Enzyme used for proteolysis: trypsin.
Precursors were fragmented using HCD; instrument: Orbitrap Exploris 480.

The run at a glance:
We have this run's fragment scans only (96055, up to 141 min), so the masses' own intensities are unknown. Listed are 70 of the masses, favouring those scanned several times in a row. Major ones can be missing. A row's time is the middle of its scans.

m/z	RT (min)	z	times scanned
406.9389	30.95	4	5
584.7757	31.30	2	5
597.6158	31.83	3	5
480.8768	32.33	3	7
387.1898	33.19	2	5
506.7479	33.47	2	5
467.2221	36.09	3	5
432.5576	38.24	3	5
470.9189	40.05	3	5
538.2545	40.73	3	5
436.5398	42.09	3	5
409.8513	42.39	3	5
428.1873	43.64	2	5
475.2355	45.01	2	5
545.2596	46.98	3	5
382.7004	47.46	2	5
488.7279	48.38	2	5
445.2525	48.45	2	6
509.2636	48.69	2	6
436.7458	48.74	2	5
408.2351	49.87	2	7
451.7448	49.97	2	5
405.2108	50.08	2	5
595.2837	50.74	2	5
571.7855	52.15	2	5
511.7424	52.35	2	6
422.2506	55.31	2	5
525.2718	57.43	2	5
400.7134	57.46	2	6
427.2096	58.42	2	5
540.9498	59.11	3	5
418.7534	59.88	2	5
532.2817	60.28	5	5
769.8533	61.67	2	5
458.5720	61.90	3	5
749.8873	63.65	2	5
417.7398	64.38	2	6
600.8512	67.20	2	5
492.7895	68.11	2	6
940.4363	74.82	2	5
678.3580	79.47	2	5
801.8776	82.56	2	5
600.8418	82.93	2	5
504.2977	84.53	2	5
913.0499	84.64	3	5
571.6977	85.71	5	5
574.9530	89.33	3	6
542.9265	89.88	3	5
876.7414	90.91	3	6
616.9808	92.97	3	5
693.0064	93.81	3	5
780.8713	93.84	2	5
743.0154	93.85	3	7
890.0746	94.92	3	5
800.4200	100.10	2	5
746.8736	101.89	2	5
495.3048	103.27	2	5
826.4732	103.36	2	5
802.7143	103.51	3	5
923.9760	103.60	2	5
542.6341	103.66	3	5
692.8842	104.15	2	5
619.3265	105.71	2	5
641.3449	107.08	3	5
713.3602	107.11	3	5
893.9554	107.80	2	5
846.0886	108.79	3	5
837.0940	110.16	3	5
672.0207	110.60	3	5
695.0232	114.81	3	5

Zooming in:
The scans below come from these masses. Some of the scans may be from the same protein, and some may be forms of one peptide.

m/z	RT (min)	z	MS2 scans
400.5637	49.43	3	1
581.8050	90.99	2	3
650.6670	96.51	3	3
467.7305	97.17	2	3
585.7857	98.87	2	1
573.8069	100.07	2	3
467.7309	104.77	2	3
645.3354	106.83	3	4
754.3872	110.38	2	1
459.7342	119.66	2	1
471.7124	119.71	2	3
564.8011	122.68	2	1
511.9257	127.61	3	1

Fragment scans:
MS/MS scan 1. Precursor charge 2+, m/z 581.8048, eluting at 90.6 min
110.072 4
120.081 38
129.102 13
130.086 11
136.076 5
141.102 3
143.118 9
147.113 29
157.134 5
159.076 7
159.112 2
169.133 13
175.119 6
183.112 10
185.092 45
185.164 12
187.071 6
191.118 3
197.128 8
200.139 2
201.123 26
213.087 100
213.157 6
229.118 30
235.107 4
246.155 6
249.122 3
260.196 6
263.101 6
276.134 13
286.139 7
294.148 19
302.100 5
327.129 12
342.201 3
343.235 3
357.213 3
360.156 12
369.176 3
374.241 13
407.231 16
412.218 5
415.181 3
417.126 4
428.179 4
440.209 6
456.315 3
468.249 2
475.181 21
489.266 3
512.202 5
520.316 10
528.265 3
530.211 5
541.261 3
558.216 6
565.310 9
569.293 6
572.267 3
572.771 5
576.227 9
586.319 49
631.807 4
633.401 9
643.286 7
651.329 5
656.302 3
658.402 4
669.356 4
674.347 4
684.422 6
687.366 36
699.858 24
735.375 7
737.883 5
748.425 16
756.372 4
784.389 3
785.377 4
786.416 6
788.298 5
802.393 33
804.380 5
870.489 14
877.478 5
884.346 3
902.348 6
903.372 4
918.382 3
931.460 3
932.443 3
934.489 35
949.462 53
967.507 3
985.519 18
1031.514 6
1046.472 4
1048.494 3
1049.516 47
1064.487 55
Fragment ions: y1-H2O at 129.102 | y1-NH3 at 130.086 | y1 at 147.113 | a2 at 201.123 | b2 at 229.118 | b3 at 286.139 | y2 at 294.148 | int. DGE at 302.100 | int. DLL at 342.201 | y3-CH4SO at 343.235 | y3 at 407.231 | b4 at 415.181 | int. DGED at 417.126 | y4-CH4SO at 456.315 | b5-H2O at 512.202 | y4 at 520.316 | b5 at 530.211 | y5 at 633.401 | b6 at 643.286 | y6 at 748.425 | b7 at 756.372 | y8-CH4SO at 870.489 | y8 at 934.489 | y9-CH4SO at 985.519 | y9-H2O at 1031.514 | y9 at 1049.516
Peptide matches:
1) IDGEDLLIM[Oxidation]K, secure

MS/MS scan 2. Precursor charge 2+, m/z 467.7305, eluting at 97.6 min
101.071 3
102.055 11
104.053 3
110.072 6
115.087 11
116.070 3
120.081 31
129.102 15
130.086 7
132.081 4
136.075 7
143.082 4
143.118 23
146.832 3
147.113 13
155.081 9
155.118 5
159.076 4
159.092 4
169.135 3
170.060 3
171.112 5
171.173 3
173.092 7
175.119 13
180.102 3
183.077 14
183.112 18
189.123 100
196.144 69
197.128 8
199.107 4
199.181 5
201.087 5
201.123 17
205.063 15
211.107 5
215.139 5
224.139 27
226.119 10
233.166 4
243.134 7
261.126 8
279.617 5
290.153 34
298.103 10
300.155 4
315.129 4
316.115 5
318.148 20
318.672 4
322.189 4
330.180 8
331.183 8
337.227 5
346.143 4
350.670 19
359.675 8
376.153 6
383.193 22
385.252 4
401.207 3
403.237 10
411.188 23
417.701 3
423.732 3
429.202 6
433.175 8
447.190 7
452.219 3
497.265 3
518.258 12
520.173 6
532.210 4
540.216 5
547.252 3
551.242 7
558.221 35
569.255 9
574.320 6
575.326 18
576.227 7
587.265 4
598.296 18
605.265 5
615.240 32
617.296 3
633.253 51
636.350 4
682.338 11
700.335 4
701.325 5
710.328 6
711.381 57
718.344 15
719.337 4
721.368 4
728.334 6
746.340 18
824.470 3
Fragment ions: a1 at 102.055 | imm. M at 104.053 | y2-H2O at 171.112 | a2 at 173.092 | b2-H2O at 183.077 | y2 at 189.123 | b2 at 201.087 | b3-H2O at 298.103 | int. ADI at 300.155 | b3 at 316.115 | int. IM[Oxidation]G at 318.148 | int. DIM[Oxidation] at 376.153 | a4 at 401.207 | b4-H2O at 411.188 | b4 at 429.202 | int. DIM[Oxidation]G at 433.175 | int. ADIM[Oxidation] at 447.190 | b5-H2O at 558.221 | b6-CH4SO at 569.255 | b5 at 576.227 | a6 at 605.265 | b6-H2O at 615.240 | b6 at 633.253 | b7-CH4SO at 682.338 | a7 at 718.344 | b7-H2O at 728.334 | b7 at 746.340
Peptide matches:
1) EADIM[Oxidation]GIIG, secure

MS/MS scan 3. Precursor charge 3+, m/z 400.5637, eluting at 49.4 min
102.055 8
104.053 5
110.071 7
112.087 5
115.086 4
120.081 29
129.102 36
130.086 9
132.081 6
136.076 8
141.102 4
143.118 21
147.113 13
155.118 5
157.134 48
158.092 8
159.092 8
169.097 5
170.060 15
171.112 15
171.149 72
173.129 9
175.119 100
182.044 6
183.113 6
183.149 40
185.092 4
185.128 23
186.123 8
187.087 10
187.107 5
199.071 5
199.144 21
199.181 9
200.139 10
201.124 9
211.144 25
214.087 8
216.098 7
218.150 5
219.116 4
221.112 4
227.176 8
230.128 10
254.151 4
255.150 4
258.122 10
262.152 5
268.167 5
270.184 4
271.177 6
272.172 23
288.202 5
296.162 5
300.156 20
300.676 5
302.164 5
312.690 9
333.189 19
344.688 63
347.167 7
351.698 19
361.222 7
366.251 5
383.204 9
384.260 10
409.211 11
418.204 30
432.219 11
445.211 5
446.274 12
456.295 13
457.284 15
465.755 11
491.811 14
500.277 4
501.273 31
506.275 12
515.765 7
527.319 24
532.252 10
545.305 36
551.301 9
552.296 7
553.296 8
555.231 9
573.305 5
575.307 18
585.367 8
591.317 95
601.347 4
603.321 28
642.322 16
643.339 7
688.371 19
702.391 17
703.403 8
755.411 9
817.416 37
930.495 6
Fragment ions: imm. R-NH3 at 112.087 | y1-NH3 at 158.092 | a2 at 171.149 | y1 at 175.119 | b2 at 199.144 | b3 at 270.184 | int. ALD at 300.156 | y5^2+ at 302.164 | y3 at 347.167 | y6^2+ at 351.698 | y7^2+ at 409.211 | y4 at 418.204 | y8^2+ at 465.755 | y9^2+ at 501.273 | y5 at 603.321 | y6 at 702.391 | y7 at 817.416 | y8 at 930.495
Peptide matches:
1) VVALDVK[Carbamidomethyl]AGDR, probable

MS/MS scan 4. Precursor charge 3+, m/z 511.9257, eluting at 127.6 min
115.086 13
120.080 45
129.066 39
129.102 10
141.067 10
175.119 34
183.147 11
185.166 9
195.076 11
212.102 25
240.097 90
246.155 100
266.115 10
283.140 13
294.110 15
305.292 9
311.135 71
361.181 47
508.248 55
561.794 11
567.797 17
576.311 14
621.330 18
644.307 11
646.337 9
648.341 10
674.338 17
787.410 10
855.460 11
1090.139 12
Fragment ions: none
Peptide matches: unknown

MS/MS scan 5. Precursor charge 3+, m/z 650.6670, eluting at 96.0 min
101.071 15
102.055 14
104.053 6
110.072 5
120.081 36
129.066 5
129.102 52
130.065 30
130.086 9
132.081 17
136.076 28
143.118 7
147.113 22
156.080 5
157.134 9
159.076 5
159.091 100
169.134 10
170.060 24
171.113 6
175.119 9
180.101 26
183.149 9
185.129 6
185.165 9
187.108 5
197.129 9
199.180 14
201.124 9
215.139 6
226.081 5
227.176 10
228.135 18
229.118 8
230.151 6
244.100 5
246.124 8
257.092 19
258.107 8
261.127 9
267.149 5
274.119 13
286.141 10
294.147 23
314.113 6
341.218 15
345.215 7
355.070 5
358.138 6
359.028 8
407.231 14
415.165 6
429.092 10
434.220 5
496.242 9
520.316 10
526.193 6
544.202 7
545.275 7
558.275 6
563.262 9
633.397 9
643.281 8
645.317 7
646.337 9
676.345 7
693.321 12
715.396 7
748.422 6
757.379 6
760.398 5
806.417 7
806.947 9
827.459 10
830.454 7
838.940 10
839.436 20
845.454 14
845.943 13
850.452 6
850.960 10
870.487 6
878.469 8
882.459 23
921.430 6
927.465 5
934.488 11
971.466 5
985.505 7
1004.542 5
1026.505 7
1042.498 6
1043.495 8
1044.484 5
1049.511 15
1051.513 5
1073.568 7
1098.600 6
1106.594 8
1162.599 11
Compared with scan 1, this peptide measures about 787.38 Da heavier. Shared peaks include that scan's y1, y2, y3, y4, y5, y6, y8 and y9.
Fragment ions: imm. E at 102.055 | imm. M at 104.053 | y1-H2O at 129.102 | y1-NH3 at 130.086 | y1 at 147.113 | imm. W at 159.091 | y2-CH4SO at 230.151 | a2 at 246.124 | b2 at 274.119 | int. IDG at 286.141 | y2 at 294.147 | y3 at 407.231 | y4 at 520.316 | y5 at 633.397 | y6 at 748.422 | y15^2+ at 838.940 | y15^2+ 13C at 839.436 | y16-CH4SO^2+ at 850.452 | y16-CH4SO^2+ 13C at 850.960 | y8-CH4SO at 870.487 | y16^2+ at 882.459 | y8 at 934.488 | y9 at 1049.511 | y10-CH4SO at 1098.600 | y10 at 1162.599
Peptide matches:
1) WSGTEVKIDGEDLLIM[Oxidation]K, secure

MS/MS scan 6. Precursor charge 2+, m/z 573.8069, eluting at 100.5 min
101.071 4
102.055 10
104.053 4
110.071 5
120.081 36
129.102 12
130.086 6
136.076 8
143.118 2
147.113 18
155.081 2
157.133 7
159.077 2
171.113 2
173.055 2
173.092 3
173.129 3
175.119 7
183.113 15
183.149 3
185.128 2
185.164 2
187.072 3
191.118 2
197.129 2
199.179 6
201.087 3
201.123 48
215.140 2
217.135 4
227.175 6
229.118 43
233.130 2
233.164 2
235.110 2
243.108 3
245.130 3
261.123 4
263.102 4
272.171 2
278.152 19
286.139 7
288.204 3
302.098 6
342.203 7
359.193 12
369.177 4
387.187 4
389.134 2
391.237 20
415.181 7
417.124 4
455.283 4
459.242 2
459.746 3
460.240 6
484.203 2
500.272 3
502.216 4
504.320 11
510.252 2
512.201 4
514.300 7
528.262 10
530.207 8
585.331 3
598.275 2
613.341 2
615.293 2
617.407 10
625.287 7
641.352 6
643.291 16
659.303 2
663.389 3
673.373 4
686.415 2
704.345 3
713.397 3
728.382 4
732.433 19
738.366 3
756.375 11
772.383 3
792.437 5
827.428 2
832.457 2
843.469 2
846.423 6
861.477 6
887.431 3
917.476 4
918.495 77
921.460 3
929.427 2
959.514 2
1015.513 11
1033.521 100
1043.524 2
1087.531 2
Relative to scan 1, the neutral mass is about 16.00 Da lighter. Recurring here: that scan's b2, b3, b4, b5, b6, b7 and y1. Moved by the same mass: scan 1's y2 to 278.152, y3 to 391.237, y4 to 504.320, y5 to 617.407, y6 to 732.433.
Fragment ions: imm. E at 102.055 | imm. M at 104.053 | y1-H2O at 129.102 | y1-NH3 at 130.086 | y1 at 147.113 | int. GE-CO at 159.077 | int. DG at 173.055 | int. GE at 187.072 | int. LL-CO at 199.179 | a2 at 201.123 | int. IM-CO at 217.135 | int. LL at 227.175 | b2 at 229.118 | int. IM at 245.130 | y2-NH3 at 261.123 | y2 at 278.152 | b3 at 286.139 | int. DGE at 302.098 | int. DLL at 342.203 | a4 at 387.187 | y3 at 391.237 | b4 at 415.181 | int. DGED at 417.124 | int. DLLI at 455.283 | y8^2+ at 459.746 | a5 at 502.216 | y4 at 504.320 | b5-H2O at 512.201 | b5 at 530.207 | a6 at 615.293 | y5 at 617.407 | b6-H2O at 625.287 | b6 at 643.291 | a7 at 728.382 | y6 at 732.433 | b7-H2O at 738.366 | b7 at 756.375 | y7-H2O at 843.469 | y7 at 861.477 | y8 at 918.495 | y9-H2O at 1015.513 | y9 at 1033.521
Peptide matches:
1) IDGEDLLIMK, secure

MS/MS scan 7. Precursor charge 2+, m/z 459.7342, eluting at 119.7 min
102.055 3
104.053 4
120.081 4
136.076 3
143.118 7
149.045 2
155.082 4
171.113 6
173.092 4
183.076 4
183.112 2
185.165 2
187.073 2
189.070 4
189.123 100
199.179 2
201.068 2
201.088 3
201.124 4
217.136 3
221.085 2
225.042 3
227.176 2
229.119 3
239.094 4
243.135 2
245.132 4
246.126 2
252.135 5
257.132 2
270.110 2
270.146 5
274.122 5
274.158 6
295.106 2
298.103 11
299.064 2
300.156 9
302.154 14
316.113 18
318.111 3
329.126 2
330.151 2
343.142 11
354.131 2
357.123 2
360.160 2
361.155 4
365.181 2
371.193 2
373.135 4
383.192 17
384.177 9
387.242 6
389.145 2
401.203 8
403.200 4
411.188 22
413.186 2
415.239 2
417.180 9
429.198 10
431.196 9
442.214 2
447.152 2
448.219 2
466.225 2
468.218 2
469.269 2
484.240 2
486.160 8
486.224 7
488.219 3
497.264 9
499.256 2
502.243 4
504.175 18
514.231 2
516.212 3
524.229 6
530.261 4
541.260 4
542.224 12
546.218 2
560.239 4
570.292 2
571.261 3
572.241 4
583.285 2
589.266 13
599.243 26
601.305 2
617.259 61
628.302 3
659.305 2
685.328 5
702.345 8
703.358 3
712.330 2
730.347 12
Compared with scan 2, this peptide measures about 15.99 Da lighter. Recurring here: scan 2's b2, b3, b4 and y2. Shifted by that mass: scan 2's b5 to 560.239, b6 to 617.259, b7 to 730.347.
Fragment ions: a1 at 102.055 | imm. M at 104.053 | y2-H2O at 171.113 | a2 at 173.092 | b2-H2O at 183.076 | int. MG at 189.070 | y2 at 189.123 | int. II-CO at 199.179 | b2 at 201.088 | int. DI-CO at 201.124 | int. IM-CO at 217.136 | int. II at 227.176 | int. DI at 229.119 | int. IM at 245.132 | b3-H2O at 298.103 | int. ADI at 300.156 | int. IMG at 302.154 | b3 at 316.113 | int. DIM at 360.160 | a4 at 401.203 | b4-H2O at 411.188 | int. IMGI at 415.239 | int. DIMG at 417.180 | b4 at 429.198 | int. ADIM at 431.196 | b5-H2O at 542.224 | b5 at 560.239 | a6 at 589.266 | b6-H2O at 599.243 | b6 at 617.259 | a7 at 702.345 | b7-H2O at 712.330 | b7 at 730.347
Peptide matches:
1) EADIMGIIG, secure

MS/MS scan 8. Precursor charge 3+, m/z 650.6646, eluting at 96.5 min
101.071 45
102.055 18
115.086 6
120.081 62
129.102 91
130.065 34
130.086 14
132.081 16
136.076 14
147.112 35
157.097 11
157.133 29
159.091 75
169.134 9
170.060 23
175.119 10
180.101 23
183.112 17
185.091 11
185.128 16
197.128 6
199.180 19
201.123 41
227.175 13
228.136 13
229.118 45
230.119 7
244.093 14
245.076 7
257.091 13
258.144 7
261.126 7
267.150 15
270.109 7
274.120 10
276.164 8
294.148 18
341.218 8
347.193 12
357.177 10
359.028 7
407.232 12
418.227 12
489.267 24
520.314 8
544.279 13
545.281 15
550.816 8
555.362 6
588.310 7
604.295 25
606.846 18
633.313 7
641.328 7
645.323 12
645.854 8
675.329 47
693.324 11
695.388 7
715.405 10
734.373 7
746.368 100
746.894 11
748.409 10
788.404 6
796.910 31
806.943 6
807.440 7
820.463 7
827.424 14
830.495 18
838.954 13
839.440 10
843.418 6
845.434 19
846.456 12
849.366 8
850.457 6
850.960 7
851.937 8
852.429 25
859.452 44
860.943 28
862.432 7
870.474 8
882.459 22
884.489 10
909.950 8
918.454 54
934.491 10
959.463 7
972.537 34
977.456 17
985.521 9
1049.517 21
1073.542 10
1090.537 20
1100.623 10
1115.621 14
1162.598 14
Same precursor as scan 5 and at about the same time. The peaks in common include that scan's y2, y3, y4, y8, y9, y10, y15^2+ and y16^2+.
Fragment ions: imm. E at 102.055 | y1-H2O at 129.102 | y1-NH3 at 130.086 | y1 at 147.112 | imm. W at 159.091 | b2 at 274.120 | y2 at 294.148 | y3 at 407.232 | y4 at 520.314 | y11^2+ at 645.854 | y12^2+ at 695.388 | b7 at 788.404 | y15-CH4SO^2+ at 806.943 | y15-CH4SO^2+ 13C at 807.440 | y15^2+ at 838.954 | y16-CH4SO^2+ at 850.457 | y16-CH4SO^2+ 13C at 850.960 | y7-H2O at 859.452 | y16^2+ at 882.459 | y8 at 934.491 | y9-CH4SO at 985.521 | y9 at 1049.517 | b10 at 1073.542 | y10 at 1162.598
Peptide matches:
1) WSGTEVKIDGEDLLIM[Oxidation]K, secure

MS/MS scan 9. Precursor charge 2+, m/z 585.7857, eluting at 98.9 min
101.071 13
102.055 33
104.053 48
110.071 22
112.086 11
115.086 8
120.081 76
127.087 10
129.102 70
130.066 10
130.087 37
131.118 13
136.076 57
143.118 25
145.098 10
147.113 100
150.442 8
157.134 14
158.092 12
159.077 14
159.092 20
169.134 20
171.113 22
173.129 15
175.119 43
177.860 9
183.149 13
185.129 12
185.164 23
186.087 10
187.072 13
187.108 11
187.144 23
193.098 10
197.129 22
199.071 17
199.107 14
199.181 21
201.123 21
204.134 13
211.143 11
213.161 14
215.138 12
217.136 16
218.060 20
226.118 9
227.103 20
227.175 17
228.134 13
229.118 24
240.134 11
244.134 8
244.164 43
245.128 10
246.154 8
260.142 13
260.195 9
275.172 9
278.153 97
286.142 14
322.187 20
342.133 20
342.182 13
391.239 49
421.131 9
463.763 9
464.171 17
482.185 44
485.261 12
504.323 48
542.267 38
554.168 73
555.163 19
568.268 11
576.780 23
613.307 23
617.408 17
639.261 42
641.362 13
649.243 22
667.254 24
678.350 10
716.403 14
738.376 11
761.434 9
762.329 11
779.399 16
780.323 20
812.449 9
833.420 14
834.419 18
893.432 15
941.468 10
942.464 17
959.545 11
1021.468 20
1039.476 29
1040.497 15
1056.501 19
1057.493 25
Relative to scan 6, the neutral mass is about 23.96 Da heavier. The peaks in common include scan 6's b2, b3, y1, y2, y3, y4 and y5. Shifted by that mass: that scan's b5 to 554.168, b6 to 667.254, b7 to 780.323, y8 to 942.464, y9 to 1057.493.
Fragment ions: imm. M at 104.053 | y1-H2O at 129.102 | y1-NH3 at 130.087 | y1 at 147.113 | a2 at 201.123 | b2 at 229.118 | y2-H2O at 260.142 | y2 at 278.153 | b3 at 286.142 | y3 at 391.239 | b4-H2O at 421.131 | y4 at 504.323 | b5 at 554.168 | prec-H2O^2+ at 576.780 | y5 at 617.408 | a6 at 639.261 | b6-H2O at 649.243 | b6 at 667.254 | b7-H2O at 762.329 | b7 at 780.323 | b8 at 893.432 | y8 at 942.464 | y9-H2O at 1039.476 | y9 at 1057.493
Peptide matches:
1) IDGEDLLIMK with an aluminium ion in place of three protons (+23.958 Da) (unlocalised), probable

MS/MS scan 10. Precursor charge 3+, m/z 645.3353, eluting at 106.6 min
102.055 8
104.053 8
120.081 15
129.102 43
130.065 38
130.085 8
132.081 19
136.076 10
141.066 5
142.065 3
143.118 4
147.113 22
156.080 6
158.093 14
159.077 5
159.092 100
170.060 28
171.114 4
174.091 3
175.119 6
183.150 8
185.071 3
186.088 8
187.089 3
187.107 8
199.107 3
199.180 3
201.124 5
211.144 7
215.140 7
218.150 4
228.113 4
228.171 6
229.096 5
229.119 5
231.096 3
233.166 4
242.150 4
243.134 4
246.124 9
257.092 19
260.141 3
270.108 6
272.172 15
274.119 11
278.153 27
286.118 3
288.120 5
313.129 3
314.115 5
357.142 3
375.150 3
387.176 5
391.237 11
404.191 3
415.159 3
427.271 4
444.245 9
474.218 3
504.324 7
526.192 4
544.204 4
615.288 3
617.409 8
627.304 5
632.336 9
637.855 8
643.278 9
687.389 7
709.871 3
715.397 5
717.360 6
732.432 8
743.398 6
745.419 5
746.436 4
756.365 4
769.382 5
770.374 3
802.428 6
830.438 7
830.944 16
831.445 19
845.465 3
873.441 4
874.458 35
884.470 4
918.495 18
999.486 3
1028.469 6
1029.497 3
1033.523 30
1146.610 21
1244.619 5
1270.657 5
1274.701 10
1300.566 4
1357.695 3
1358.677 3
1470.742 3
Compared with scan 8, the neutral mass is about 15.99 Da lighter. The peaks in common include scan 8's b2 and y1. Shifted by that mass: that scan's y2 to 278.153, y3 to 391.237, y4 to 504.324, y8 to 918.495, y9 to 1033.523.
Fragment ions: imm. E at 102.055 | imm. M at 104.053 | y1-H2O at 129.102 | y1-NH3 at 130.085 | int. GT-H2O at 141.066 | y1 at 147.113 | int. GT at 159.077 | imm. W at 159.092 | int. EV-CO at 201.124 | int. VK at 228.171 | int. EV at 229.119 | int. TE at 231.096 | a2 at 246.124 | y2-H2O at 260.141 | int. GTE-H2O at 270.108 | b2 at 274.119 | y2 at 278.153 | int. GTE at 288.120 | b3-H2O at 313.129 | int. SGTE at 375.150 | y3 at 391.237 | y4 at 504.324 | y5 at 617.409 | y11^2+ at 637.855 | y12^2+ at 687.389 | y6 at 732.432 | y13-NH3^2+ at 743.398 | y14^2+ at 802.428 | y15^2+ at 830.944 | y15^2+ 13C at 831.445 | y16^2+ at 874.458 | y8 at 918.495 | b9-NH3 at 999.486 | y9 at 1033.523 | y10 at 1146.610 | y11 at 1274.701 | b12-NH3 at 1300.566
Peptide matches:
1) WSGTEVKIDGEDLLIMK, secure

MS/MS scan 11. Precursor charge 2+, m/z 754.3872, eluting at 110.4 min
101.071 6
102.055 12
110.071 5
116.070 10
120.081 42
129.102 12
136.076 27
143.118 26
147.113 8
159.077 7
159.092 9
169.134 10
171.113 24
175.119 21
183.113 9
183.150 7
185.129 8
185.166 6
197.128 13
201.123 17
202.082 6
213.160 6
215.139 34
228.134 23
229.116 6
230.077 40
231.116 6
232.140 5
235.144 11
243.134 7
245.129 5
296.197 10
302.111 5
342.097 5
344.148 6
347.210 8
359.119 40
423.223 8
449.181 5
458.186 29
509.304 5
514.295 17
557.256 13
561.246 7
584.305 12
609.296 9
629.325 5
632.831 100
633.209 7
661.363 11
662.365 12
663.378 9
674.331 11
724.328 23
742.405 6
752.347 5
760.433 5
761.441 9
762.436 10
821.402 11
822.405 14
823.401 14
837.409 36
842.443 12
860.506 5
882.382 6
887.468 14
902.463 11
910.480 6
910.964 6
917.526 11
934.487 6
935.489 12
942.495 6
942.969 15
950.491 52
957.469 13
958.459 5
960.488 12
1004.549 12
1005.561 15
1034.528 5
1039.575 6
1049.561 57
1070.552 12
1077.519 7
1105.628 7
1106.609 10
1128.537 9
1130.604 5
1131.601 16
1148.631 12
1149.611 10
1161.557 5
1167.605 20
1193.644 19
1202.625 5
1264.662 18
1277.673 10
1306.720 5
Fragment ions: none
Peptide matches: unassigned
Several fragments fit a peptide of similar m/z: NDEVVIIDEFTGR, 2+, precursor 753.87. Ions: y1 at 175.119 | b2 at 230.077 | y2 at 232.140 | b3 at 359.119 | b4 at 458.186 | b5 at 557.256 | y5 at 609.296 | y6 at 724.328 | y7 at 837.409 | y8 at 950.491 | y9 at 1049.561 | y10 at 1148.631 | y11 at 1277.673

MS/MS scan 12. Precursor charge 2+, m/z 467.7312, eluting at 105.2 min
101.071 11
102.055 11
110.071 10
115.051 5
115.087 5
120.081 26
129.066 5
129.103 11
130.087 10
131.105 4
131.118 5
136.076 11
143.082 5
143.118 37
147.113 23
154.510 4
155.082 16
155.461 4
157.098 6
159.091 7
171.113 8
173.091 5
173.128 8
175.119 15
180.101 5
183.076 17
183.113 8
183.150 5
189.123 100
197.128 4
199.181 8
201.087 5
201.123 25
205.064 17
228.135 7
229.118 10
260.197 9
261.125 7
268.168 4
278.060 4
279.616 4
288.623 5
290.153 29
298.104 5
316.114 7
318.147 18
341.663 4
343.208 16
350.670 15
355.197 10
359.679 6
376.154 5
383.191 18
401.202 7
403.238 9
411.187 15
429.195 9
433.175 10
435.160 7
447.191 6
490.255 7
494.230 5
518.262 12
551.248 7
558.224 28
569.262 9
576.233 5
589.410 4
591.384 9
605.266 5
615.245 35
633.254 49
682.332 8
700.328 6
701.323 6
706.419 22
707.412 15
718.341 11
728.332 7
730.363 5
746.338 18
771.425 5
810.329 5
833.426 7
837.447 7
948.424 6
The same precursor as scan 2, but 8 min later. The peaks in common include scan 2's b2, b3, b4, b5, b6, b7 and y2.
Fragment ions: a1 at 102.055 | y2-H2O at 171.113 | a2 at 173.091 | b2-H2O at 183.076 | y2 at 189.123 | b2 at 201.087 | b3-H2O at 298.104 | b3 at 316.114 | int. IM[Oxidation]G at 318.147 | int. DIM[Oxidation] at 376.154 | a4 at 401.202 | b4-H2O at 411.187 | b4 at 429.195 | int. DIM[Oxidation]G at 433.175 | int. ADIM[Oxidation] at 447.191 | b5-H2O at 558.224 | b5 at 576.233 | b6-H2O at 615.245 | b6 at 633.254 | a7 at 718.341 | b7-H2O at 728.332 | b7 at 746.338
Peptide matches:
1) EADIM[Oxidation]GIIG, secure

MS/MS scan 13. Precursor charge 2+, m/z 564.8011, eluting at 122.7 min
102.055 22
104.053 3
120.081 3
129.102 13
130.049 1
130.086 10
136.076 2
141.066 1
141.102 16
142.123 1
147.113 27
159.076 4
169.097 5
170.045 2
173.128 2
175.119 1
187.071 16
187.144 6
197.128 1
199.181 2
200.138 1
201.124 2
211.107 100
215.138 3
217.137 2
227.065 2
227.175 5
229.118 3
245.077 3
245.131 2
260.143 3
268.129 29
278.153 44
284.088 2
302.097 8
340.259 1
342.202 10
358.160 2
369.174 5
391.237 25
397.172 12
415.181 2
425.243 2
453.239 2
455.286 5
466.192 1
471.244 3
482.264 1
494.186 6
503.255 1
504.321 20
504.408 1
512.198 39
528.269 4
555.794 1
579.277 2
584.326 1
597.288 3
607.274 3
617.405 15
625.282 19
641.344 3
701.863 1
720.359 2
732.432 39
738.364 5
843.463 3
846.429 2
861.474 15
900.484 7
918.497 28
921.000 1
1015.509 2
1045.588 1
Against scan 6, this peptide measures about 18.01 Da lighter. The peaks in common include scan 6's y1, y2, y3, y4, y5, y6, y7 and y8. Moved by the same mass: scan 6's b2 to 211.107, b3 to 268.129, b4 to 397.172, b5 to 512.198, b6 to 625.282.
Fragment ions: imm. E at 102.055 | imm. M at 104.053 | y1-H2O at 129.102 | y1-NH3 at 130.086 | y1 at 147.113 | int. GE-CO at 159.076 | int. GE at 187.071 | int. LL-CO at 199.181 | int. DL-CO at 201.124 | b2 at 211.107 | int. IM-CO at 217.137 | int. ED-H2O at 227.065 | int. LL at 227.175 | int. DL at 229.118 | int. ED at 245.077 | int. IM at 245.131 | y2-H2O at 260.143 | b3 at 268.129 | y2 at 278.153 | int. D[Dehydrated]GE at 284.088 | int. GED at 302.097 | int. LLI at 340.259 | int. DLL at 342.202 | int. EDL at 358.160 | a4 at 369.174 | y3 at 391.237 | b4 at 397.172 | int. GEDL at 415.181 | int. DLLI at 455.286 | int. EDLL at 471.244 | b5-H2O at 494.186 | y4 at 504.321 | b5 at 512.198 | prec-H2O^2+ at 555.794 | a6 at 597.288 | b6-H2O at 607.274 | y5 at 617.405 | b6 at 625.282 | b7-H2O at 720.359 | y6 at 732.432 | b7 at 738.364 | y7-H2O at 843.463 | y7 at 861.474 | y8-H2O at 900.484 | y8 at 918.497 | y9 at 1015.509
Peptide matches:
1) ID[Dehydrated]GEDLLIMK, probable

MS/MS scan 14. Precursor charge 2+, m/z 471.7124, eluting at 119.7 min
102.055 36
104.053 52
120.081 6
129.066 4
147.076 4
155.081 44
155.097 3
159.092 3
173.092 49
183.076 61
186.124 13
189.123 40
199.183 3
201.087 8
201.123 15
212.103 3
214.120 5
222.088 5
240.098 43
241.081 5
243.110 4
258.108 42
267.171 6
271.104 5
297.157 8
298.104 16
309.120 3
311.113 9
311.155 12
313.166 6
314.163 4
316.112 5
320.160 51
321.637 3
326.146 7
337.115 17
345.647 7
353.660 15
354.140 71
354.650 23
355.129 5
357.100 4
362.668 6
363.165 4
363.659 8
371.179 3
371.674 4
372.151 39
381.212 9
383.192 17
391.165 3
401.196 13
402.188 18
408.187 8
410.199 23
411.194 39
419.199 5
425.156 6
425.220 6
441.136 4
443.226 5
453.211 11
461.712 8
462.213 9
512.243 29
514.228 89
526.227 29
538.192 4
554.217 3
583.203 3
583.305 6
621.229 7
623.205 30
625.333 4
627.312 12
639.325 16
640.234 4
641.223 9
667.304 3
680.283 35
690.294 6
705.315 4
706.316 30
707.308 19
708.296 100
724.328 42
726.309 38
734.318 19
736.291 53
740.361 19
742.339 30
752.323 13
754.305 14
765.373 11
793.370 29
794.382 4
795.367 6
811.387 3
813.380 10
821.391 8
Fragment ions: none
Peptide matches: unidentified

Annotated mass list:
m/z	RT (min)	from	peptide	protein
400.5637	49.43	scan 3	VVALDVK[Carbamidomethyl]AGDR	groES
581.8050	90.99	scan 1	IDGEDLLIM[Oxidation]K	groES
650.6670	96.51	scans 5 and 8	WSGTEVKIDGEDLLIM[Oxidation]K	groES
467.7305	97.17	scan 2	EADIM[Oxidation]GIIG	groES
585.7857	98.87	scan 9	IDGEDLLIMK with an aluminium ion in place of three protons (+23.958 Da); the site is not settled	groES
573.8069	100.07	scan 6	IDGEDLLIMK	groES
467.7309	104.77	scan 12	EADIM[Oxidation]GIIG	groES
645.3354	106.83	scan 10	WSGTEVKIDGEDLLIMK	groES
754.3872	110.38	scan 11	unknown	-
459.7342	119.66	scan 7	EADIMGIIG	groES
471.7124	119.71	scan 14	unknown	-
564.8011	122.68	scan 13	ID[Dehydrated]GEDLLIMK	groES
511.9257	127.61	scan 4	unknown	-

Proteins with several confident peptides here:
- Scans 1, 2, 3, 5, 6, 7, 8, 9, 10, 12 and 13: 4 peptides of Co-chaperonin GroES (groES, B5ZRD7, Rhizobium leguminosarum). These scans cover residues 57-67 and 73-98 of its 98 residues.